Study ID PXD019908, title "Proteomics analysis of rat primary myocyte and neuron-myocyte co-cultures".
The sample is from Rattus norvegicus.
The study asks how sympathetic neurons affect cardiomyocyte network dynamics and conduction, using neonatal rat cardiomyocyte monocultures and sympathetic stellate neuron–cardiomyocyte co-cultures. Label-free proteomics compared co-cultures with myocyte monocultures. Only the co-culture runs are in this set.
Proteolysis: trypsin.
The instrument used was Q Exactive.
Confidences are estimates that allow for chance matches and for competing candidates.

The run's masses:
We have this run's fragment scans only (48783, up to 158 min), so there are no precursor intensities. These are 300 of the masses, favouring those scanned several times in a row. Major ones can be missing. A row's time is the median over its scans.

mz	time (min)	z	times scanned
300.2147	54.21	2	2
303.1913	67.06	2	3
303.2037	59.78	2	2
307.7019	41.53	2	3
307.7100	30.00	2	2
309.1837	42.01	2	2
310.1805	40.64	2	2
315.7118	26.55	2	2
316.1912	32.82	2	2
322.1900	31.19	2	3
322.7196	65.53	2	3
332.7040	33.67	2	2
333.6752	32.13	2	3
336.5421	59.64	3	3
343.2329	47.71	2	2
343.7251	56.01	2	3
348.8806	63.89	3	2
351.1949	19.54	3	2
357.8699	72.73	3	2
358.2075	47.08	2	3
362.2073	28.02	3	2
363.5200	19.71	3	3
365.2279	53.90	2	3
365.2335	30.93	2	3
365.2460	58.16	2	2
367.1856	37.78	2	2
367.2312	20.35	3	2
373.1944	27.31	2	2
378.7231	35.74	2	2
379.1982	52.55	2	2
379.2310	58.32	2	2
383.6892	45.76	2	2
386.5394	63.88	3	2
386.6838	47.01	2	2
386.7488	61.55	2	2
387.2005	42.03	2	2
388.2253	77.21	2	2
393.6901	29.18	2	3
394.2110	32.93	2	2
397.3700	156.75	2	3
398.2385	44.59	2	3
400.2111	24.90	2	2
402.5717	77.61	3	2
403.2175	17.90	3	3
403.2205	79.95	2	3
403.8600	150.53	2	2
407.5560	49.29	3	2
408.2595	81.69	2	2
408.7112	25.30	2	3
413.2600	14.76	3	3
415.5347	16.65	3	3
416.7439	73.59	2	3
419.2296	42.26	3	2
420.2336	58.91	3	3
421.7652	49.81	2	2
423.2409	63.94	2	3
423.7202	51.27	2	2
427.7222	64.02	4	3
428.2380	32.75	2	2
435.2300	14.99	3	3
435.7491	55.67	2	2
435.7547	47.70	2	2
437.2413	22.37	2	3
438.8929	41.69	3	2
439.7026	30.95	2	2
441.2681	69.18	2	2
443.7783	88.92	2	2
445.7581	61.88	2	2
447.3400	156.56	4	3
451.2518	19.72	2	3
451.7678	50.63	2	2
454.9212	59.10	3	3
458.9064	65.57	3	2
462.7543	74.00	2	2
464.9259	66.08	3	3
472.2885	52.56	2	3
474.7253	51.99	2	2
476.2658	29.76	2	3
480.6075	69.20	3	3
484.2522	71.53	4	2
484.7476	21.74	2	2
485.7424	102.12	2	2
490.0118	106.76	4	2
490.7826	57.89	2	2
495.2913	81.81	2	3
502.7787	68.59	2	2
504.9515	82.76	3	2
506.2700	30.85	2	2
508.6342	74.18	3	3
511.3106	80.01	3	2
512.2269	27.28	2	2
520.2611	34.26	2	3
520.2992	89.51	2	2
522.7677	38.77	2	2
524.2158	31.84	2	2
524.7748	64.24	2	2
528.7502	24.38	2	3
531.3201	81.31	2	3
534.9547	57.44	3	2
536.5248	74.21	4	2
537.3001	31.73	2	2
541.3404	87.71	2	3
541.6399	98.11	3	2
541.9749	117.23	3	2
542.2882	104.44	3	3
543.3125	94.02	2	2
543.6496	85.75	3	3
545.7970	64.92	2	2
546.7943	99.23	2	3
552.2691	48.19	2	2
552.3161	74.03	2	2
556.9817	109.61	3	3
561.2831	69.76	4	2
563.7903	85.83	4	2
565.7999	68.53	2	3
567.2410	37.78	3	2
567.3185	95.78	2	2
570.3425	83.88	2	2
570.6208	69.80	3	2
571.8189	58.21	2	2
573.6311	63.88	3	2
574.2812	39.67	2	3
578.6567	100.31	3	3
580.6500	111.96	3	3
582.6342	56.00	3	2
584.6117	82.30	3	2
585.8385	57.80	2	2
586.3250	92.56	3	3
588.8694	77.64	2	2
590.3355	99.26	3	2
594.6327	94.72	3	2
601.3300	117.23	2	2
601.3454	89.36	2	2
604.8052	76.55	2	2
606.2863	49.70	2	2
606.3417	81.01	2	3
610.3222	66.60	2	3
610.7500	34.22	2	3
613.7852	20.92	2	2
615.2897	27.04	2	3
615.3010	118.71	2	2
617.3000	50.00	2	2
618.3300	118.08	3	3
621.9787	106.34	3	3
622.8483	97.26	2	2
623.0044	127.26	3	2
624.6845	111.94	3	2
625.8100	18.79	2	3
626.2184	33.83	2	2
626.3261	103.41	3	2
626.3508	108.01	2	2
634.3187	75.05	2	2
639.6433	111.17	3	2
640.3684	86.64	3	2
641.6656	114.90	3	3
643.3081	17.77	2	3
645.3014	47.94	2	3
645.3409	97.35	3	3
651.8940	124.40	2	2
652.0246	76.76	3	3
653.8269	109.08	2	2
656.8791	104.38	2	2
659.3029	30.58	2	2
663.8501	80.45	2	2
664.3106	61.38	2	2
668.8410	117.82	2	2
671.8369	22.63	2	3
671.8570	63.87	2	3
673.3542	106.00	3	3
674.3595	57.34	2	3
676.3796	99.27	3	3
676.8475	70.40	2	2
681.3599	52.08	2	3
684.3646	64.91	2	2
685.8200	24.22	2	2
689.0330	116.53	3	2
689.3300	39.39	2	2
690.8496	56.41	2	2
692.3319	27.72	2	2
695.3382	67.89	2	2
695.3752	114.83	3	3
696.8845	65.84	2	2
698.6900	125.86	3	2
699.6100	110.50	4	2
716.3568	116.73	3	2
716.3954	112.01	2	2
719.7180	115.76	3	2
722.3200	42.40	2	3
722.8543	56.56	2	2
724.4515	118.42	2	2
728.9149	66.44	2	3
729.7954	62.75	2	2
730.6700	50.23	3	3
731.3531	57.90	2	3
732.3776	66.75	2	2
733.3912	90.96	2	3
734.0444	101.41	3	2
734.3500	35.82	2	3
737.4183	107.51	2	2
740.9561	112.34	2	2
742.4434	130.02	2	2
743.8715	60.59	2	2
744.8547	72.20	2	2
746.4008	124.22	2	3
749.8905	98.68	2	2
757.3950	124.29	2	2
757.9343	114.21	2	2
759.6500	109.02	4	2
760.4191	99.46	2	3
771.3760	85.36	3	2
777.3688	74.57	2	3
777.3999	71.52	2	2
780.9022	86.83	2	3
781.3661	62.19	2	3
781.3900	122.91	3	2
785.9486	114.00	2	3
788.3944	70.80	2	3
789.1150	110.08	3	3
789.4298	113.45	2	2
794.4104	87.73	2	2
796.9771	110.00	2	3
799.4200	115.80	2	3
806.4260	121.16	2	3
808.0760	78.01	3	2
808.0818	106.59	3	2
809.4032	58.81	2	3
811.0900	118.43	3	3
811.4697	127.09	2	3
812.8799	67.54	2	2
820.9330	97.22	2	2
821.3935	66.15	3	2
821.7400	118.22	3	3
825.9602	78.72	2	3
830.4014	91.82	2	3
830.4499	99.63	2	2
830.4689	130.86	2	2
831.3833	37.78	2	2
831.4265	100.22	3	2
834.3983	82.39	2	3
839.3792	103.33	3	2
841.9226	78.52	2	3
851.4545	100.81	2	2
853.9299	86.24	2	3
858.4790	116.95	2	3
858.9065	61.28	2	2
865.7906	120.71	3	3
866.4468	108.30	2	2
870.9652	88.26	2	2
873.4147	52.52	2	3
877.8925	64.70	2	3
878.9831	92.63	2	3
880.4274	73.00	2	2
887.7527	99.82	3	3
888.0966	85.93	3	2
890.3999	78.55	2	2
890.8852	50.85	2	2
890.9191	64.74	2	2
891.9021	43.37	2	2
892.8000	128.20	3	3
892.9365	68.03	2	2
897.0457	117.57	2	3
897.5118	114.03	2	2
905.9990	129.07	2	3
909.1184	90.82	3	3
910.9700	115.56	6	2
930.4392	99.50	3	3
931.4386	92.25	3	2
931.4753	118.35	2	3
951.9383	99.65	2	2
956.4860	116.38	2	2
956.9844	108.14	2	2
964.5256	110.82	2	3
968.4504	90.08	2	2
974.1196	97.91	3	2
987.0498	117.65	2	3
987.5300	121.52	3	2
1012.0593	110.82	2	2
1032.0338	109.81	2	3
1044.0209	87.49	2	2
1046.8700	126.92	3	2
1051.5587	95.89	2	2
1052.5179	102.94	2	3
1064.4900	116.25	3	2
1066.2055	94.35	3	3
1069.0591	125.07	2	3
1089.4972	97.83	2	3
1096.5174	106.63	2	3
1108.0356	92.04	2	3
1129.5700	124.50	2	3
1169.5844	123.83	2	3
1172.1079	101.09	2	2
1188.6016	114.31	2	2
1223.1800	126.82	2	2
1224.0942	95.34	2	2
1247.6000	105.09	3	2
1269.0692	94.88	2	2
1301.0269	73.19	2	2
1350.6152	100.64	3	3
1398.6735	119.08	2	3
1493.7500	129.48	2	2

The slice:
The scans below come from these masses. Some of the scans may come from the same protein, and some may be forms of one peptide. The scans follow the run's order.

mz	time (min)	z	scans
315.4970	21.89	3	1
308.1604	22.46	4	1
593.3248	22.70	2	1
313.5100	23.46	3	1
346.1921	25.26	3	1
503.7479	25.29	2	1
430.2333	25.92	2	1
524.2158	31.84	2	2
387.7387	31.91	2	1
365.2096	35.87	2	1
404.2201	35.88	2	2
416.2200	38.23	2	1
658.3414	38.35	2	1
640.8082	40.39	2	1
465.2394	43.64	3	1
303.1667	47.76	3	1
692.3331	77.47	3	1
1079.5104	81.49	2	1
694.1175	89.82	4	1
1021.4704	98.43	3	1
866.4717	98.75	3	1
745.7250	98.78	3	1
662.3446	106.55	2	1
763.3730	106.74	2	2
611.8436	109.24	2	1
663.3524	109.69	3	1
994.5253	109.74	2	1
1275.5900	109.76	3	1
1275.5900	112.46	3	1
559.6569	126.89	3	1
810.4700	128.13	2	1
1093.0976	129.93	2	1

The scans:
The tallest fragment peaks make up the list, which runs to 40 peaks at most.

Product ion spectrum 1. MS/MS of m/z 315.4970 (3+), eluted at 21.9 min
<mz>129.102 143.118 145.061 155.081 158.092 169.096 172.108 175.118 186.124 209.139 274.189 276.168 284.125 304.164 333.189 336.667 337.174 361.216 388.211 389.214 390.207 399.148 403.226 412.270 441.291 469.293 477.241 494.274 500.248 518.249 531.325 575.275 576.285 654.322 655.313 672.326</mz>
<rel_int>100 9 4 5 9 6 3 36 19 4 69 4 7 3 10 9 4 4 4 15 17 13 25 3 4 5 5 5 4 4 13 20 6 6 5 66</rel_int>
Matched peaks: 175.118 (y1) | 274.189 (y2) | 389.214 (y3) | 518.249 (y4) | 575.275 (y5) | 672.326 (y6) | 336.667 (y6++) | 145.061 (b2) | 158.092 (y1-NH3) | 500.248 (y4-H2O) | 654.322 (y6-H2O) | 655.313 (y6-NH3) | 155.081 (internal PG) | 186.124 (internal GK) | 284.125 (internal PGE) | 399.148 (internal PGED)
Peptide matches: {"SGKPGEDVR": "99%"}

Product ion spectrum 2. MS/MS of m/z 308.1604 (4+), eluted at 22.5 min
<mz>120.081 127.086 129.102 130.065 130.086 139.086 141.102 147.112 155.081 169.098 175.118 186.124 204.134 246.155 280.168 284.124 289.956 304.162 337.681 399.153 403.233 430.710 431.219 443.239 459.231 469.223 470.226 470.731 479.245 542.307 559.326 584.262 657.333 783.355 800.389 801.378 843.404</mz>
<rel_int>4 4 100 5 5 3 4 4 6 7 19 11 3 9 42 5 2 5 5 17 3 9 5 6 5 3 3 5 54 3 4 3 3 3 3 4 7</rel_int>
Compared with scan 1, the neutral mass is about 285.14 Da heavier. Shared peaks include scan 1's y1. Moved by the same mass, divided by the ion's charge: scan 1's y2 to 559.326 (y4 here), y6++ to 479.245 (y8++ here).
Matched peaks: 175.118 (y1) | 304.162 (y2) | 559.326 (y4) | 280.168 (y4++) | 337.681 (y5++) | 430.710 (y7++) | 479.245 (y8++) | 443.239 (y3-NH3) | 542.307 (y4-NH3) | 657.333 (y5-NH3) | 843.404 (y7-NH3) | 470.226 (y8-H2O++) | 470.731 (y8-NH3++) | 127.086 (internal PG-CO) | 155.081 (internal PG) | 186.124 (internal GK) | 284.124 (internal PGE)
Peptide matches: {"SGKPGEDVRER": "99%"}

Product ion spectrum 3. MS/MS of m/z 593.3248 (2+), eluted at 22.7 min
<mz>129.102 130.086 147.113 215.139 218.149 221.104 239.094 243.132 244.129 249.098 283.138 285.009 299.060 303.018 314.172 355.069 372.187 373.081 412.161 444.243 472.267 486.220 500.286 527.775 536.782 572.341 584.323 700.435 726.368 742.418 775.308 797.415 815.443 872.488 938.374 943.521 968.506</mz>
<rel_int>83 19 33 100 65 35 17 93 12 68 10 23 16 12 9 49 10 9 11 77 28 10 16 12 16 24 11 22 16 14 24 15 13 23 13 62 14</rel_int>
Matched peaks: 147.113 (y1) | 218.149 (y2) | 444.243 (y4) | 572.341 (y5) | 700.435 (y6) | 872.488 (y8) | 943.521 (y9) | 472.267 (y9++) | 536.782 (y10++) | 243.132 (b2) | 314.172 (b3) | 486.220 (b5) | 742.418 (b7) | 968.506 (b9) | 129.102 (y1-H2O) | 130.086 (y1-NH3) | 527.775 (y10-H2O++) | 215.139 (a2) | 584.323 (precursor-H2O++) | 244.129 (internal DK) | 372.187 (internal AGDK)
Peptide matches: {"LEAGDKKPEAK": "99%"}

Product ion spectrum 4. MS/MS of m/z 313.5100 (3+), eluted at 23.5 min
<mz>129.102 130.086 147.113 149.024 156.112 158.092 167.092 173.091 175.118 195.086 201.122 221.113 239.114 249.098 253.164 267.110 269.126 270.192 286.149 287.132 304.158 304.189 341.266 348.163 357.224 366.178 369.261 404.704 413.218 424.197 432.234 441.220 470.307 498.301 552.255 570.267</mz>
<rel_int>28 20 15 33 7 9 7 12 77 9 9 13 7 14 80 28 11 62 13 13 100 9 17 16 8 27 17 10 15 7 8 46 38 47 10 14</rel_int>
Matched peaks: 175.118 (y1) | 304.158 (y2) | 441.220 (y3) | 221.113 (y3++) | 570.267 (y4) | 413.218 (y6++) | 270.192 (b2) | 369.261 (b3) | 498.301 (b4) | 158.092 (y1-NH3) | 286.149 (y2-H2O) | 287.132 (y2-NH3) | 424.197 (y3-NH3) | 552.255 (y4-H2O) | 404.704 (y6-NH3++) | 253.164 (b2-NH3) | 341.266 (a3) | 470.307 (a4) | 239.114 (internal EH-CO) | 249.098 (internal EH-H2O) | 267.110 (internal EH) | 348.163 (internal VEH-H2O) | 366.178 (internal VEH)
Peptide matches: {"LRVEHER": "99%"}

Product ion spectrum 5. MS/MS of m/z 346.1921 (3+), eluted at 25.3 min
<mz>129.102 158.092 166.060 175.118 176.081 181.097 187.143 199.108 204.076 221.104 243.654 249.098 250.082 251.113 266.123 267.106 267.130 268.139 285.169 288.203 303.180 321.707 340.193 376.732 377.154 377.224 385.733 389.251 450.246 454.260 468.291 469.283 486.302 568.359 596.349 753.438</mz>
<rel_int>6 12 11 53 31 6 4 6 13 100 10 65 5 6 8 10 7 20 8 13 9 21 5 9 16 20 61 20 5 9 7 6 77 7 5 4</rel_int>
Matched peaks: 175.118 (y1) | 288.203 (y2) | 389.251 (y3) | 486.302 (y4) | 243.654 (y4++) | 321.707 (y5++) | 385.733 (y6++) | 454.260 (y7++) | 303.180 (y7+++) | 267.106 (b2) | 158.092 (y1-NH3) | 468.291 (y4-H2O) | 469.283 (y4-NH3) | 753.438 (y6-NH3) | 376.732 (y6-H2O++) | 377.224 (y6-NH3++) | 249.098 (b2-H2O) | 377.154 (b3-H2O) | 267.130 (b4-H2O++) | 340.193 (precursor-H2O+++) | 181.097 (internal PT-H2O) | 199.108 (internal PT) | 266.123 (internal HQ)
Peptide matches: {"EHQRPTLR": "99%"}

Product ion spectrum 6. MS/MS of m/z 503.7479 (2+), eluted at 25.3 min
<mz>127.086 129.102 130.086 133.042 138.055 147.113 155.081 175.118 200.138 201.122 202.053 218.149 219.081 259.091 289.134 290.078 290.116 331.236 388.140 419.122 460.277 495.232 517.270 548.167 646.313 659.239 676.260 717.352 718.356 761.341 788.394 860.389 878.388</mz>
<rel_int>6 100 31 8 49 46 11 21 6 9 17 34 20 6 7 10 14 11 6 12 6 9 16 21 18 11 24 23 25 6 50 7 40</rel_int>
Matched peaks: 147.113 (y1) | 218.149 (y2) | 331.236 (y3) | 460.277 (y4) | 718.356 (y6) | 878.388 (y7) | 289.134 (b2) | 676.260 (b5) | 860.389 (b7) | 129.102 (y1-H2O) | 130.086 (y1-NH3) | 200.138 (y2-H2O) | 201.122 (y2-NH3) | 659.239 (b5-NH3) | 495.232 (precursor-NH3++) | 419.122 (internal C[Carbamidomethyl]EE) | 548.167 (internal C[Carbamidomethyl]EEE) | 133.042 (imm(C(cam)))
Peptide matches: {"KC[Carbamidomethyl]EEEIAK": "99%"}
Further peaks fit a co-eluting peptide: AM[Oxidation]AAEAEAAR, 2+, precursor 503.73. Ions: 175.118 (y1) | 219.081 (b2) | 290.116 (b3) | 517.270 (y5) | 646.313 (y6) | 717.352 (y7) | 788.394 (y8)

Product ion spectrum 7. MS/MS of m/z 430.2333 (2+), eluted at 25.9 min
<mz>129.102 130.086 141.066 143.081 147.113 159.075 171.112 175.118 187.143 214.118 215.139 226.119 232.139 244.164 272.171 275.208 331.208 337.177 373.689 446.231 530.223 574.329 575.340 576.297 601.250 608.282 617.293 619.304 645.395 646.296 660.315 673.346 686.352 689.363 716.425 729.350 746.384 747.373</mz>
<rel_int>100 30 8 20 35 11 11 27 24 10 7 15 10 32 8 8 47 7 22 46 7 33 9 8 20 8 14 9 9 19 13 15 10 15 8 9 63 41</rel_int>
Matched peaks: 175.118 (y1) | 232.139 (y2) | 331.208 (y3) | 446.231 (y4) | 574.329 (y5) | 689.363 (y6) | 746.384 (y7) | 373.689 (y7++) | 171.112 (b2) | 729.350 (y7-NH3)
Peptide matches: {"IGDKDVGR": "99%"}

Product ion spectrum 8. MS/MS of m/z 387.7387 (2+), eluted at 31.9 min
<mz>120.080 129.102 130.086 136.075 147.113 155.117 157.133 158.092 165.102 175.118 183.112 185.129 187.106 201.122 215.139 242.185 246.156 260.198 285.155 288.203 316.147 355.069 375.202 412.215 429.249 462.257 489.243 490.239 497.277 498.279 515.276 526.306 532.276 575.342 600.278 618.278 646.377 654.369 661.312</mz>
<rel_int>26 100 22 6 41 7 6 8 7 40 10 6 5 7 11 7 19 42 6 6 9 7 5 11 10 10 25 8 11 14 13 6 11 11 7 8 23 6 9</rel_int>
Matched peaks: 147.113 (y1) | 260.198 (y2) | 462.257 (y4) | 575.342 (y5) | 646.377 (y6) | 515.276 (b5) | 129.102 (y1-H2O) | 130.086 (y1-NH3) | 242.185 (y2-H2O) | 183.112 (b2-NH3) | 497.277 (b5-H2O)
Peptide matches: {"KAISDLK": "99%"}

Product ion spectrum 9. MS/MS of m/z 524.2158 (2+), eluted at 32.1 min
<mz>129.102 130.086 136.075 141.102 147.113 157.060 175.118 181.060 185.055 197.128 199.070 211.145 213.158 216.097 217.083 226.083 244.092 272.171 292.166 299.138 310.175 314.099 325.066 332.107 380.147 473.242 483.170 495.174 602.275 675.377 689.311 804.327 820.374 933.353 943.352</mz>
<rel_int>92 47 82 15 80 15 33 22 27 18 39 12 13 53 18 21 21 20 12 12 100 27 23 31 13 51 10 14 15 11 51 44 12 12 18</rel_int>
Matched peaks: 147.113 (y1) | 310.175 (y2) | 473.242 (y3) | 602.275 (y4) | 689.311 (y5) | 804.327 (y6) | 244.092 (b2) | 129.102 (y1-H2O) | 130.086 (y1-NH3) | 292.166 (y2-H2O) | 226.083 (b2-H2O) | 216.097 (a2) | 199.070 (internal SE-H2O) | 217.083 (internal SE) | 314.099 (internal EDS-H2O) | 332.107 (internal EDS) | 380.147 (internal SEY) | 136.075 (imm(Y))
Peptide matches: {"NEDSEYYK": "99%"}

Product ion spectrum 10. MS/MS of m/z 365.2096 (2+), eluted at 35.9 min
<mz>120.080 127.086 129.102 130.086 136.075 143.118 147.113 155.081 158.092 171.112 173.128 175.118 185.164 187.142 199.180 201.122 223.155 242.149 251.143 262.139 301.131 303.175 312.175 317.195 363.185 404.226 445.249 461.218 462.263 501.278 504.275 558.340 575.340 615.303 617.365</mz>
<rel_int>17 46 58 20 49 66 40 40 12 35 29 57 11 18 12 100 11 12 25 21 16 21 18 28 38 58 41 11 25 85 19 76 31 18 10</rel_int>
Matched peaks: 147.113 (y1) | 262.139 (y2) | 363.185 (y3) | 575.340 (y5) | 155.081 (b2) | 129.102 (y1-H2O) | 130.086 (y1-NH3) | 127.086 (a2)
Peptide matches: {"GPLVTDK": "99%"}

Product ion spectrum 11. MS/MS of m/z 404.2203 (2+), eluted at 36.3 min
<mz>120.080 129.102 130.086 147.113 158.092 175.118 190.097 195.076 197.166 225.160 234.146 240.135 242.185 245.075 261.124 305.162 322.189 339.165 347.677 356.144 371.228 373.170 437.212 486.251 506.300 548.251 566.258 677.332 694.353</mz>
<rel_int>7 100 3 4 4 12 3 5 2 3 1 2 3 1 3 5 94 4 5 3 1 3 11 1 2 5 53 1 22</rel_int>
Matched peaks: 175.118 (y1) | 322.189 (y2) | 694.353 (y6) | 347.677 (y6++) | 373.170 (b4) | 486.251 (b5) | 158.092 (y1-NH3) | 305.162 (y2-NH3) | 677.332 (y6-NH3) | 339.165 (y6-NH3++) | 120.080 (imm(F))
Peptide matches: {"LDSGIFR": "90%"}

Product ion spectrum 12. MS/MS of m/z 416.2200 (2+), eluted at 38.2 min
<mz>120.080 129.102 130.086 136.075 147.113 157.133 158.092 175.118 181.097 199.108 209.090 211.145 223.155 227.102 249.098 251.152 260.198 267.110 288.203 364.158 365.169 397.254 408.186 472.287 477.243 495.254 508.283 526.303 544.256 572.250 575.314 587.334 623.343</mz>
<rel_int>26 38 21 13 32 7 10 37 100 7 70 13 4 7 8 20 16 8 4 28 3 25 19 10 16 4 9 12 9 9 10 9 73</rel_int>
Matched peaks: 147.113 (y1) | 260.198 (y2) | 397.254 (y3) | 526.303 (y4) | 623.343 (y5) | 209.090 (b2) | 572.250 (b5) | 129.102 (y1-H2O) | 130.086 (y1-NH3) | 508.283 (y4-H2O) | 181.097 (a2) | 199.108 (internal PE-CO) | 223.155 (internal HL-CO) | 227.102 (internal PE) | 249.098 (internal EH-H2O) | 251.152 (internal HL) | 267.110 (internal EH) | 477.243 (internal PEHL)
Peptide matches: {"[Gln->pyro-Glu]-QPPEHLK": "99%"}

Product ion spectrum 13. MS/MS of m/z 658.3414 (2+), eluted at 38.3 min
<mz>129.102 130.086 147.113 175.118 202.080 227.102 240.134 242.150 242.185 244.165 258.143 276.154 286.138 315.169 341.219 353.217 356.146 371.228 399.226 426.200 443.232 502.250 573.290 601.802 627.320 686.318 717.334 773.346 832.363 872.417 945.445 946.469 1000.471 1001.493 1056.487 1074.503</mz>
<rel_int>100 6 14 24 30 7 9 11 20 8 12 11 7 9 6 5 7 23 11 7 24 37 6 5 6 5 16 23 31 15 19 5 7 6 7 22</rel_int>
Matched peaks: 147.113 (y1) | 276.154 (y2) | 502.250 (y4) | 573.290 (y5) | 717.334 (y7) | 832.363 (y8) | 945.445 (y9) | 1074.503 (y10) | 601.802 (y11++) | 242.185 (b2) | 371.228 (b3) | 129.102 (y1-H2O) | 130.086 (y1-NH3) | 258.143 (y2-H2O) | 1056.487 (y10-H2O) | 353.217 (b3-H2O) | 227.102 (internal PE) | 286.138 (internal LN[Deamidated]G) | 356.146 (internal PEE)
Peptide matches: {"LKELN[Deamidated]GSAPEEK": "98%"}

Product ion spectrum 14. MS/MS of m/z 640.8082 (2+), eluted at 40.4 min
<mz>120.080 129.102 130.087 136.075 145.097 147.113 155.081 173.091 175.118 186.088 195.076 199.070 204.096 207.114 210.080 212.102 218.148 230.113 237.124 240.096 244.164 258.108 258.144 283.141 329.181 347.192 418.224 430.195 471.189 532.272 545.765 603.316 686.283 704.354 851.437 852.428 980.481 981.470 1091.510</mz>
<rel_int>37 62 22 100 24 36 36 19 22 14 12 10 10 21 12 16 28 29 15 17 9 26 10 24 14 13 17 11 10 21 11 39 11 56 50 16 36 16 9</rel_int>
Matched peaks: 147.113 (y1) | 218.148 (y2) | 347.192 (y3) | 418.224 (y4) | 532.272 (y5) | 603.316 (y6) | 704.354 (y7) | 851.437 (y8) | 980.481 (y9) | 173.091 (b2) | 430.195 (b4) | 129.102 (y1-H2O) | 130.087 (y1-NH3) | 329.181 (y3-H2O) | 1091.510 (y10-NH3) | 545.765 (y10-H2O++) | 155.081 (b2-H2O) | 283.141 (b3-H2O) | 145.097 (a2) | 186.088 (internal AN) | 212.102 (internal TQ-H2O) | 230.113 (internal TQ) | 240.096 (internal QE-H2O) | 258.108 (internal QE) | 120.080 (imm(F))
Peptide matches: {"ATQEFTANAEAK": "99%"}

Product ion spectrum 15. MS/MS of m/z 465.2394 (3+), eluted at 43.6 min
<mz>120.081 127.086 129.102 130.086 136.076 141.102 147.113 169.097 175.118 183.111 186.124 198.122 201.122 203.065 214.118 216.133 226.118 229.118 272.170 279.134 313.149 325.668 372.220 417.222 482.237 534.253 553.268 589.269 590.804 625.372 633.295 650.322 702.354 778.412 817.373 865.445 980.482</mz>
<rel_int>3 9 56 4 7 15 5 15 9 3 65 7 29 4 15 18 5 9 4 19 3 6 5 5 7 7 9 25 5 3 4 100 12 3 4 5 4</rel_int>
Matched peaks: 175.118 (y1) | 482.237 (y4) | 553.268 (y5) | 650.322 (y6) | 325.668 (y6++) | 778.412 (y7) | 865.445 (y8) | 980.482 (y9) | 534.253 (y10++) | 590.804 (y11++) | 214.118 (b2) | 633.295 (y6-NH3) | 186.124 (a2) | 141.102 (internal PA-CO) | 169.097 (internal PA) | 183.111 (internal LS-H2O) | 198.122 (internal SK-H2O) | 201.122 (internal LS) | 203.065 (internal SD) | 216.133 (internal SK) | 226.118 (internal PAG) | 136.076 (imm(Y))
Peptide matches: {"NVLSDSKPAGYSR": "99%"}

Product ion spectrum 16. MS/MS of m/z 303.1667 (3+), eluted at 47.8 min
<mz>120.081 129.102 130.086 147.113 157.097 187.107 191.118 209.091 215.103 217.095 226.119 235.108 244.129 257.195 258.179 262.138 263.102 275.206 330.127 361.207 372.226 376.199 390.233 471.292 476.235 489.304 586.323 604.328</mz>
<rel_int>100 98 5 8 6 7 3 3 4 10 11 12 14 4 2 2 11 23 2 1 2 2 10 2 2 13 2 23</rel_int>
Matched peaks: 147.113 (y1) | 275.206 (y2) | 390.233 (y3) | 489.304 (y4) | 604.328 (y5) | 376.199 (y6++) | 157.097 (b2) | 130.086 (y1-NH3) | 257.195 (y2-H2O) | 258.179 (y2-NH3) | 372.226 (y3-H2O) | 187.107 (y3-NH3++) | 471.292 (y4-H2O) | 586.323 (y5-H2O) | 129.102 (a2) | 215.103 (internal DV) | 235.108 (internal FD-CO) | 244.129 (internal DK) | 263.102 (internal FD) | 330.127 (internal DVD) | 120.081 (imm(F))
Peptide matches: {"GVFDVDKK": "99%"}

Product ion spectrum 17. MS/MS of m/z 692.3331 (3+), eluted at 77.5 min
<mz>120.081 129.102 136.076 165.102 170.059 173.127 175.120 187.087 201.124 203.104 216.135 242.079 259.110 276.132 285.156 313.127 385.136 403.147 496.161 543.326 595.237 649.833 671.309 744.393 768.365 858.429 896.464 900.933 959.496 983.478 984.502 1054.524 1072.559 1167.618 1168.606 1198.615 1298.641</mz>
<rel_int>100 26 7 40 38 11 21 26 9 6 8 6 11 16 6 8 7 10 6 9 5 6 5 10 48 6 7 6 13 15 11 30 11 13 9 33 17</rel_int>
Matched peaks: 175.120 (y1) | 671.309 (y5) | 768.365 (y6) | 896.464 (y7) | 983.478 (y8) | 1054.524 (y9) | 1167.618 (y10) | 1298.641 (y11) | 649.833 (y11++) | 276.132 (b2) | 259.110 (b2-NH3) | 173.127 (internal TV-CO) | 201.124 (internal TV) | 216.135 (internal SK) | 120.081 (imm(F)) | 136.076 (imm(Y))
Peptide matches: {"FQGEDTVMIASKPYAFDR": "99%"}

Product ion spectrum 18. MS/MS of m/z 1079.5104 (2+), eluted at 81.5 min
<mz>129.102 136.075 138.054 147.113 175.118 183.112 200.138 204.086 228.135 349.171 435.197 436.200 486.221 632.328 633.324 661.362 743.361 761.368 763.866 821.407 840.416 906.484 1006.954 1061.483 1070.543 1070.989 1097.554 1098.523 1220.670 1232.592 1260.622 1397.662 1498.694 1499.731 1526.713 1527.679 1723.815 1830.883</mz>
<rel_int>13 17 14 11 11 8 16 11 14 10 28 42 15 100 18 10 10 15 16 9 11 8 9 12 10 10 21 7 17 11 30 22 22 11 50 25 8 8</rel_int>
Matched peaks: 147.113 (y1) | 349.171 (y3) | 436.200 (y4) | 632.328 (y6) | 761.368 (y7) | 1061.483 (y9) | 1723.815 (y14) | 435.197 (b3) | 661.362 (b5) | 821.407 (b6) | 1097.554 (b8) | 1260.622 (b9) | 1397.662 (b10) | 1526.713 (b11) | 763.866 (b11++) | 129.102 (y1-H2O) | 743.361 (y7-H2O) | 1070.989 (precursor-NH3++) | 486.221 (internal PVSSD) | 136.075 (imm(Y))
Peptide matches: {"RYDLLC[Carbamidomethyl]LYYHEPVSSDK": "99%"}

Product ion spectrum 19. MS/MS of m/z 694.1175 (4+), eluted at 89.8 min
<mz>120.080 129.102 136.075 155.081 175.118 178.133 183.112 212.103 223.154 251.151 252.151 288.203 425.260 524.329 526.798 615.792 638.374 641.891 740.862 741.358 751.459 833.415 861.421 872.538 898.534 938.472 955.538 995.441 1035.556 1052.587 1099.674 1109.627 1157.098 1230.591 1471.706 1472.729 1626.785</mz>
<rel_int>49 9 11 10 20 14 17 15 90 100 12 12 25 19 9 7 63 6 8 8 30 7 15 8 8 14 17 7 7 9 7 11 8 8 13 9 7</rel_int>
Matched peaks: 175.118 (y1) | 288.203 (y2) | 425.260 (y3) | 524.329 (y4) | 638.374 (y5) | 751.459 (y6) | 898.534 (y7) | 955.538 (y8) | 1052.587 (y9) | 526.798 (y9++) | 1109.627 (y10) | 251.151 (b2) | 740.862 (b12++) | 861.421 (b15++) | 938.472 (b17++) | 1035.556 (y9-NH3) | 223.154 (a2) | 155.081 (internal GP) | 212.103 (internal PN) | 120.080 (imm(F)) | 136.075 (imm(Y)) | 741.358 (b12++ 13C)
Peptide matches: {"HLPNNEYIDRVEIAGPGFINVHLR": "99%"}

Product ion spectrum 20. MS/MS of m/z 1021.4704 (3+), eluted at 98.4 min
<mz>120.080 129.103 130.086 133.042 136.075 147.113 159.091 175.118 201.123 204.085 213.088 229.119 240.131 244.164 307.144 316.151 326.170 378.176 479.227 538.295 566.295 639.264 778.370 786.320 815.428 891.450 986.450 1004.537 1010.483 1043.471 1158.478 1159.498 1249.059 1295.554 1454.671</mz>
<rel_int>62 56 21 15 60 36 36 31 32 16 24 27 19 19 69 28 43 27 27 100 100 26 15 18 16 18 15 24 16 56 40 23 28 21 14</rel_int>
Matched peaks: 147.113 (y1) | 307.144 (y2) | 378.176 (y3) | 479.227 (y4) | 639.264 (y5) | 786.320 (y6) | 986.450 (y8) | 1043.471 (y9) | 1158.478 (y10) | 1295.554 (y11) | 1249.059 (y21++) | 229.119 (b2) | 316.151 (b3) | 566.295 (b5) | 778.370 (b7) | 891.450 (b8) | 1004.537 (b9) | 1010.483 (b17++) | 129.103 (y1-H2O) | 130.086 (y1-NH3) | 201.123 (a2) | 538.295 (a5) | 213.088 (internal PD) | 326.170 (internal PDL) | 120.080 (imm(F)) | 133.042 (imm(C(cam))) | 136.075 (imm(Y)) | 159.091 (imm(W))
Peptide matches: {"LDSLHPDLIYNVSWNHN[Deamidated]GSLFC[Carbamidomethyl]TAC[Carbamidomethyl]K": "99%"}

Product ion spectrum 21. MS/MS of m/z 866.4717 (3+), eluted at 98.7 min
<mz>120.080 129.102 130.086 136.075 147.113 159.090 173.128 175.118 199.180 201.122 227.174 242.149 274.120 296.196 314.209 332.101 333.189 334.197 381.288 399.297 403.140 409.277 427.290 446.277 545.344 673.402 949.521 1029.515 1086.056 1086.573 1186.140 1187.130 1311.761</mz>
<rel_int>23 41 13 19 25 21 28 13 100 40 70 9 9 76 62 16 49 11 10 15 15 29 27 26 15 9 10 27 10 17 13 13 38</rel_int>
Matched peaks: 147.113 (y1) | 333.189 (y2) | 446.277 (y3) | 545.344 (y4) | 673.402 (y5) | 1311.761 (y11) | 949.521 (y17++) | 1029.515 (y18++) | 1086.056 (y19++) | 1186.140 (y21++) | 227.174 (b2) | 314.209 (b3) | 427.290 (b4) | 129.102 (y1-H2O) | 130.086 (y1-NH3) | 296.196 (b3-H2O) | 409.277 (b4-H2O) | 199.180 (a2) | 399.297 (a4) | 173.128 (internal LS-CO) | 201.122 (internal LS) | 242.149 (internal QL) | 274.120 (internal IC[Carbamidomethyl]) | 332.101 (internal C[Carbamidomethyl]GN) | 403.140 (internal C[Carbamidomethyl]GNA) | 159.090 (imm(W))
Peptide matches: {"ILSLIC[Carbamidomethyl]GNASEKPTAQQLQVLWK": "99%"}

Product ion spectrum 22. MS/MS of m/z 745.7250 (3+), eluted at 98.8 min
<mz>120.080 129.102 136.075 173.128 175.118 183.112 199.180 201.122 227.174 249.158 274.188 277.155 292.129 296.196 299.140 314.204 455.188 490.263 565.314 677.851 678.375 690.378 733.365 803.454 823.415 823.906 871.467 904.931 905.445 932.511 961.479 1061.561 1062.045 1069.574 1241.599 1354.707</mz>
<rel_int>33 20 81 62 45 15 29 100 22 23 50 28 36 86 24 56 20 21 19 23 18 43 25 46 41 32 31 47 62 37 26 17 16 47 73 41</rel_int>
Matched peaks: 175.118 (y1) | 274.188 (y2) | 490.263 (y4) | 690.378 (y6) | 803.454 (y7) | 932.511 (y8) | 1069.574 (y9) | 1241.599 (y11) | 1354.707 (y12) | 677.851 (y12++) | 823.415 (y14++) | 904.931 (y15++) | 961.479 (y16++) | 1061.561 (y18++) | 201.122 (b2) | 314.204 (b3) | 733.365 (y13-NH3++) | 183.112 (b2-H2O) | 296.196 (b3-H2O) | 173.128 (a2) | 199.180 (internal IL-CO) | 227.174 (internal IL) | 249.158 (internal LY-CO) | 277.155 (internal LY) | 292.129 (internal YQ) | 136.075 (imm(Y))
Peptide matches: {"ISILYYQLGDHELSLSEVR": "99%"}

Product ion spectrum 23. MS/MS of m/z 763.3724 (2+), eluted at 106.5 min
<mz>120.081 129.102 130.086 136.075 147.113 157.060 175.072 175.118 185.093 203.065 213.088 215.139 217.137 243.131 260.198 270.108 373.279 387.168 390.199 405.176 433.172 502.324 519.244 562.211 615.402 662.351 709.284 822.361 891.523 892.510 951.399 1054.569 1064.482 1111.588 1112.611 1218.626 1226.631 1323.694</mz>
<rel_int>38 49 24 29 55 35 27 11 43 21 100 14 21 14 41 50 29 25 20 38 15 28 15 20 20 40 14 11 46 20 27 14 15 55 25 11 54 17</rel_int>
Matched peaks: 147.113 (y1) | 260.198 (y2) | 373.279 (y3) | 502.324 (y4) | 615.402 (y5) | 891.523 (y7) | 1054.569 (y8) | 1111.588 (y9) | 1226.631 (y10) | 1323.694 (y11) | 662.351 (y11++) | 203.065 (b2) | 129.102 (y1-H2O) | 130.086 (y1-NH3) | 175.072 (a2) | 185.093 (internal DP-CO) | 213.088 (internal DP) | 270.108 (internal PDG) | 390.199 (internal EFL) | 433.172 (internal PDGY) | 519.244 (internal EFLE) | 562.211 (internal PDGYE) | 709.284 (internal PDGYEF) | 120.081 (imm(F)) | 136.075 (imm(Y))
Peptide matches: {"SDPDGYEFLEILK": "99%"}

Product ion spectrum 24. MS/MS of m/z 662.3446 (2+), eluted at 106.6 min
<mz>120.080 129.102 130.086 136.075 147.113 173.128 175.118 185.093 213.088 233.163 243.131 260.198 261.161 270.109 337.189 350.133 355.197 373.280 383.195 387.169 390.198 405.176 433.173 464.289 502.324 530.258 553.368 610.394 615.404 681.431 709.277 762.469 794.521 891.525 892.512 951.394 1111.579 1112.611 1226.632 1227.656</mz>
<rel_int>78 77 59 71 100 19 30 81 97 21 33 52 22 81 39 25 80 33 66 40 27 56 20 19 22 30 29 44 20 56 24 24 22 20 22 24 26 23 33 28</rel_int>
Against scan 23, this peptide measures about 202.06 Da lighter. The peaks in common include that scan's y1, y2, y3, y4, y5, y7 and y10.
Matched peaks: 147.113 (y1) | 260.198 (y2) | 373.280 (y3) | 502.324 (y4) | 615.404 (y5) | 762.469 (y6) | 891.525 (y7) | 1226.632 (y10) | 213.088 (b2) | 270.109 (b3) | 433.173 (b4) | 709.277 (b6) | 951.394 (b8) | 129.102 (y1-H2O) | 130.086 (y1-NH3) | 185.093 (a2) | 405.176 (a4) | 233.163 (internal FL-CO) | 261.161 (internal FL) | 350.133 (internal GYE) | 120.080 (imm(F)) | 136.075 (imm(Y))
Peptide matches: {"PDGYEFLEILK": "99%"}

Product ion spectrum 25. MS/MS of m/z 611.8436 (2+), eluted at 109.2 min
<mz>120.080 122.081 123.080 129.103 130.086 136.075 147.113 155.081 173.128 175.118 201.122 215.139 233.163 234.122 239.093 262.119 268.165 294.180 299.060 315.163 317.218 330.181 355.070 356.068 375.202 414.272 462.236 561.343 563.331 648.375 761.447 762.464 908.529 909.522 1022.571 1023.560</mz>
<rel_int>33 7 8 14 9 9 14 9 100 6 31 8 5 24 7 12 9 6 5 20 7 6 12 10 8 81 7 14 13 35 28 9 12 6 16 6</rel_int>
Matched peaks: 147.113 (y1) | 317.218 (y3) | 414.272 (y4) | 561.343 (y5) | 648.375 (y6) | 761.447 (y7) | 908.529 (y8) | 1022.571 (y9) | 201.122 (b2) | 315.163 (b3) | 462.236 (b4) | 129.103 (y1-H2O) | 130.086 (y1-NH3) | 173.128 (a2) | 155.081 (internal PG) | 234.122 (internal NF-CO) | 262.119 (internal NF) | 268.165 (internal PGL) | 375.202 (internal LNF) | 120.080 (imm(F))
Peptide matches: {"SLNFLSFPGLK": "99%"}

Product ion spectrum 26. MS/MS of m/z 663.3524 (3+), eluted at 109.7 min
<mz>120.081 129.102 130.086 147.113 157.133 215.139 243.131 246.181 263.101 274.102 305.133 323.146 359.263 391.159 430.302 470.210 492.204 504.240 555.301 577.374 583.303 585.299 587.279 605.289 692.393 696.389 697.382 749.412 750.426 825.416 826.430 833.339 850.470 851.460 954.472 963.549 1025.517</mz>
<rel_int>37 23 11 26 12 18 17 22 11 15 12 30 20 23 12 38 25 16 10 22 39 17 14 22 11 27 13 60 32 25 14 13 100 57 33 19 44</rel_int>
Matched peaks: 147.113 (y1) | 246.181 (y2) | 359.263 (y3) | 430.302 (y4) | 577.374 (y5) | 692.393 (y6) | 749.412 (y7) | 850.470 (y8) | 963.549 (y9) | 323.146 (b3) | 470.210 (b4) | 583.303 (b5) | 696.389 (b6) | 825.416 (b7) | 954.472 (b8) | 1025.517 (b9) | 129.102 (y1-H2O) | 130.086 (y1-NH3) | 305.133 (b3-H2O) | 555.301 (a5) | 215.139 (internal IT) | 243.131 (internal LE) | 263.101 (internal DF) | 274.102 (internal TGD) | 391.159 (internal GDFA) | 120.081 (imm(F))
Peptide matches: {"GQHFILEEAITGDFALVK": "99%"}

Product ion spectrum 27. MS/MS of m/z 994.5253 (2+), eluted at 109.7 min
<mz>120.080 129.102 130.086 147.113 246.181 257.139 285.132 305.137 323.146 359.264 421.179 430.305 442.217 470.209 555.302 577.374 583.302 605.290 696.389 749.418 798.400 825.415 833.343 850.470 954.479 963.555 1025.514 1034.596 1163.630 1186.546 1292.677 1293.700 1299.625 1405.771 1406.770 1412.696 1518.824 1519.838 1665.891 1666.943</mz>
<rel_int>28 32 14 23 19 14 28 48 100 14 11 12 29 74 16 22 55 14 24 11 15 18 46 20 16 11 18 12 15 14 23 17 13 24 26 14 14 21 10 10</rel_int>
Same neutral mass as scan 26, in a different charge state and at about the same time. Recurring here: that scan's y1, y2, y3, y4, y5, y7, y8 and y9.
Matched peaks: 147.113 (y1) | 246.181 (y2) | 359.264 (y3) | 430.305 (y4) | 577.374 (y5) | 749.418 (y7) | 850.470 (y8) | 963.555 (y9) | 1034.596 (y10) | 1163.630 (y11) | 1292.677 (y12) | 1405.771 (y13) | 1518.824 (y14) | 1665.891 (y15) | 323.146 (b3) | 470.209 (b4) | 583.302 (b5) | 696.389 (b6) | 825.415 (b7) | 954.479 (b8) | 1025.514 (b9) | 129.102 (y1-H2O) | 130.086 (y1-NH3) | 305.137 (b3-H2O) | 555.302 (a5) | 120.080 (imm(F)) | 1406.770 (y13 13C) | 1519.838 (y14 13C)
Peptide matches: {"GQHFILEEAITGDFALVK": "99%"}

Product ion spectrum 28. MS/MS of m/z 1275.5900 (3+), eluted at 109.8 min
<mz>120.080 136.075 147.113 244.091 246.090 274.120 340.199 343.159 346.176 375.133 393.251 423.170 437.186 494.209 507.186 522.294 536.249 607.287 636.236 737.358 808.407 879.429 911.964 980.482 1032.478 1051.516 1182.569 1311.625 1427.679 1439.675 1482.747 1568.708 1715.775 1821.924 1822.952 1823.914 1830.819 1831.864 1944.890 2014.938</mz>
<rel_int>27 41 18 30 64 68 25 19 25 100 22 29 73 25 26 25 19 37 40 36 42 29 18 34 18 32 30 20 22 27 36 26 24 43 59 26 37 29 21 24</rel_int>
Matched peaks: 147.113 (y1) | 393.251 (y3) | 522.294 (y4) | 1482.747 (y12) | 911.964 (y15++) | 1427.679 (y24++) | 246.090 (b2) | 375.133 (b3) | 1830.819 (b31-NH3++) | 636.236 (internal PFM[Oxidation]DE) | 120.080 (imm(F)) | 136.075 (imm(Y))
Peptide matches: {"MNEVGFYEPFM[Oxidation]DEPSVIPN[Deamidated]KPYTEEELVEFVK with an M+1 precursor": "60%", "MNEVGFYEPFM[Oxidation]DEPSVIPNKPYTEEELVEFVK with an M+2 precursor": "20%", "none of these": "20%"}
Deamidation and a 13C precursor both add about 1 Da.

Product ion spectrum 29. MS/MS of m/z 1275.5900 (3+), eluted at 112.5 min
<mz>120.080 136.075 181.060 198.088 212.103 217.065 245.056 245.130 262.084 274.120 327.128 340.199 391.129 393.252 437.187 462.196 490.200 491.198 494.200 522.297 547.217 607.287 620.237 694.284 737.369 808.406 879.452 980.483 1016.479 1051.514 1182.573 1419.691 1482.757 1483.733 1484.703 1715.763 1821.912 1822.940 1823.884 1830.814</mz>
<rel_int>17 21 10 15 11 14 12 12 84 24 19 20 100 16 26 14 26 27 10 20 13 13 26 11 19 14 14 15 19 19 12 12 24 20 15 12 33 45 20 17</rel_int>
Matched peaks: 393.252 (y3) | 522.297 (y4) | 1482.757 (y12) | 1822.940 (y15) | 1419.691 (y24++) | 262.084 (b2) | 391.129 (b3) | 490.200 (b4) | 547.217 (b5) | 694.284 (b6) | 198.088 (b2-CH4SO) | 245.056 (b2-NH3) | 1830.814 (b31-NH3++) | 245.130 (internal PF) | 491.198 (internal PFMD) | 620.237 (internal PFMDE) | 120.080 (imm(F)) | 136.075 (imm(Y))
Peptide matches: {"M[Oxidation]NEVGFYEPFMDEPSVIPN[Deamidated]KPYTEEELVEFVK with an M+1 precursor": "85%", "M[Oxidation]NEVGFYEPFMDEPSVIPNKPYTEEELVEFVK with an M+2 precursor": "5%"}
Deamidation and a 13C precursor both add about 1 Da.

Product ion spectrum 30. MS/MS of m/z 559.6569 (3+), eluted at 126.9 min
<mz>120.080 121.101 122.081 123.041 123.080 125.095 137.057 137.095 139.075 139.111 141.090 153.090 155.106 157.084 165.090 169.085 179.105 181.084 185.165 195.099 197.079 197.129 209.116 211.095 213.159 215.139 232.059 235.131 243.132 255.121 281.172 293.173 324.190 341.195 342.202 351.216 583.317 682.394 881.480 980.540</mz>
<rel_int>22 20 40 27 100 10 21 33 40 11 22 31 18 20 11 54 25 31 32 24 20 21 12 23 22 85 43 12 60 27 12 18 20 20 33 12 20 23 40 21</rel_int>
Matched peaks: 341.195 (y2) | 583.317 (y4) | 682.394 (y5) | 881.480 (y7) | 980.540 (y8) | 243.132 (b2) | 342.202 (b3) | 324.190 (b3-H2O) | 215.139 (a2)
Peptide matches: {"EIVLELVAQVLEH[Carbamidomethyl]K": "50%", "EIVLELVAQVLEHK[Carbamidomethyl]": "25%", "none of these": "25%"}
The site of the modification is ambiguous.

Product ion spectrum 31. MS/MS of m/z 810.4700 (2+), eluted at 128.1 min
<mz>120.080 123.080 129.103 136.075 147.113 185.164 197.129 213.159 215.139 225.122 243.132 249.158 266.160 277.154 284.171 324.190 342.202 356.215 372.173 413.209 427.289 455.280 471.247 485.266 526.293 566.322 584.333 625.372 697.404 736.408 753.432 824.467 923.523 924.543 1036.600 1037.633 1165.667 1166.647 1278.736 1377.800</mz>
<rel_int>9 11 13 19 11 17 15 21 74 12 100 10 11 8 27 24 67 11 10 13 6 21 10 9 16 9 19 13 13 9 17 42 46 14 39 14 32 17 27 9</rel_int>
Matched peaks: 147.113 (y1) | 284.171 (y2) | 413.209 (y3) | 526.293 (y4) | 625.372 (y5) | 753.432 (y6) | 824.467 (y7) | 923.523 (y8) | 1036.600 (y9) | 1165.667 (y10) | 1278.736 (y11) | 1377.800 (y12) | 243.132 (b2) | 342.202 (b3) | 455.280 (b4) | 584.333 (b5) | 697.404 (b6) | 129.103 (y1-H2O) | 266.160 (y2-H2O) | 736.408 (y6-NH3) | 225.122 (b2-H2O) | 324.190 (b3-H2O) | 566.322 (b5-H2O) | 215.139 (a2) | 427.289 (a4) | 185.164 (internal IV-CO) | 213.159 (internal IV) | 356.215 (internal LEL)
Peptide matches: {"EIVLELVAQVLEHK": "99%"}

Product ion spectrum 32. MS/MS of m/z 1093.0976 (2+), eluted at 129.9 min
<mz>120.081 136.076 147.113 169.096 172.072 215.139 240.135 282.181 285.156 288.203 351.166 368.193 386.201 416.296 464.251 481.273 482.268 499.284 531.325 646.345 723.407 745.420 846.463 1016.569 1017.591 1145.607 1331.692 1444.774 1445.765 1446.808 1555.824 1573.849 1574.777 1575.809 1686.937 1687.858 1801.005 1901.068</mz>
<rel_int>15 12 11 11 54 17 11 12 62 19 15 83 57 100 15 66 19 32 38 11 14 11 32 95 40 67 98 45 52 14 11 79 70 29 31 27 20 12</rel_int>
Matched peaks: 147.113 (y1) | 416.296 (y3) | 531.325 (y4) | 646.345 (y5) | 745.420 (y6) | 846.463 (y7) | 1016.569 (y9) | 1145.607 (y10) | 1331.692 (y11) | 1444.774 (y12) | 172.072 (b2) | 285.156 (b3) | 386.201 (b4) | 499.284 (b5) | 1555.824 (y13-H2O) | 368.193 (b4-H2O) | 481.273 (b5-H2O) | 482.268 (b5-NH3) | 723.407 (b7-H2O) | 215.139 (internal LT)
Peptide matches: {"NGLTLIELWEGLTVDDIRK": "99%"}

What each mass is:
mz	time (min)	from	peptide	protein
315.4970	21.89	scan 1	SGKPGEDVR	Oxct1
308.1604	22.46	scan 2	SGKPGEDVRER	Oxct1
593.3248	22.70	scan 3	LEAGDKKPEAK	Ndufs3
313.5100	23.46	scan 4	LRVEHER	Kif5b
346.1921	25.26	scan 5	EHQRPTLR	Casq2
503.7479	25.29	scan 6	KC[Carbamidomethyl]EEEIAK	Kif5b
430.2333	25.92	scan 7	IGDKDVGR	Ppic
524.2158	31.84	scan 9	NEDSEYYK	Casq2
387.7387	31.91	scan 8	KAISDLK	Dnajc3
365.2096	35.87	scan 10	GPLVTDK	Ppic
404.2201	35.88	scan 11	LDSGIFR	Sidt2
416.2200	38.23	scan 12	[Gln->pyro-Glu]-QPPEHLK	Ndufs3
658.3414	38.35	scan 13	LKELN[Deamidated]GSAPEEK	Plaa
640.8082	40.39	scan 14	ATQEFTANAEAK	Npl
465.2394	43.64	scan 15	NVLSDSKPAGYSR	Coro1b
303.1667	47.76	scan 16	GVFDVDKK	Oxct1
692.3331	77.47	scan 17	FQGEDTVMIASKPYAFDR	Kif5b
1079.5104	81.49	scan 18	RYDLLC[Carbamidomethyl]LYYHEPVSSDK	Casq2
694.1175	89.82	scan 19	HLPNNEYIDRVEIAGPGFINVHLR	Rars1
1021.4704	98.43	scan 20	LDSLHPDLIYNVSWNHN[Deamidated]GSLFC[Carbamidomethyl]TAC[Carbamidomethyl]K	Coro1b
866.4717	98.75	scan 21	ILSLIC[Carbamidomethyl]GNASEKPTAQQLQVLWK	Plaa
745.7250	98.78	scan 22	ISILYYQLGDHELSLSEVR	Dnajc3
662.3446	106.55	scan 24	PDGYEFLEILK	Casq2
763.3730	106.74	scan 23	SDPDGYEFLEILK	Casq2
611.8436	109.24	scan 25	SLNFLSFPGLK	Npl
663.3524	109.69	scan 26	GQHFILEEAITGDFALVK	Oxct1
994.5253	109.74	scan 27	GQHFILEEAITGDFALVK	Oxct1
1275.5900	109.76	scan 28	MNEVGFYEPFM[Oxidation]DEPSVIPN[Deamidated]KPYTEEELVEFVK with an M+1 precursor (uncertain)	Casq2, if the peptide is right
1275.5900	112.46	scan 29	M[Oxidation]NEVGFYEPFMDEPSVIPN[Deamidated]KPYTEEELVEFVK with an M+1 precursor	Casq2
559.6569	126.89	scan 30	EIVLELVAQVLEH[Carbamidomethyl]K (only a guess)	Casq2, if the peptide is right
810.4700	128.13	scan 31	EIVLELVAQVLEHK	Casq2
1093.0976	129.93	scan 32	NGLTLIELWEGLTVDDIRK	Oxct1

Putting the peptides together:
- Scans 1, 2, 16, 26, 27 and 32: 5 peptides of Succinyl-CoA:3-ketoacid coenzyme A transferase 1, mitochondrial (Oxct1, B2GV06). These scans cover residues 194-211, 294-304 and 474-500 of its 520 residues.
- Scans 3 and 12: 2 peptides of NADH dehydrogenase [ubiquinone] iron-sulfur protein 3, mitochondrial (Ndufs3, D3ZG43). These scans cover residues 328-345 of its 345 residues.
- Scans 4, 6 and 17: 3 peptides of Kinesin-1 heavy chain (Kif5b, Q2PQA9). These scans cover residues 33-50, 420-427 and 747-753 of its 963 residues.
- Scans 5, 9, 18, 23, 24, 29 and 31: 7 peptides of Calsequestrin-2 (Casq2, P51868). These scans cover residues 48-64, 74-87, 173-180, 211-250 and 277-289 of its 413 residues. Scans 28 and 30 may belong here too.
- Scans 7 and 10: 2 peptides of Peptidyl-prolyl cis-trans isomerase (Ppic, A0A8I5ZN96). These scans cover residues 33-39 and 46-53 of its 212 residues.
- Scans 8 and 22: 2 peptides of DnaJ homolog subfamily C member 3 (Dnajc3, Q9R0T3). These scans cover residues 206-212 and 228-246 of its 504 residues.
- Scans 13 and 21: 2 peptides of Phospholipase A-2-activating protein (Plaa, P54319). These scans cover residues 555-566 and 579-601 of its 795 residues.
- Scans 14 and 25: 2 peptides of N-acetylneuraminate lyase (Npl, Q66H59). These scans cover residues 288-299 and 302-312 of its 320 residues.
- Scans 15 and 20: 2 peptides of Coronin-1B (Coro1b, O89046). These scans cover residues 171-196 and 410-422 of its 484 residues.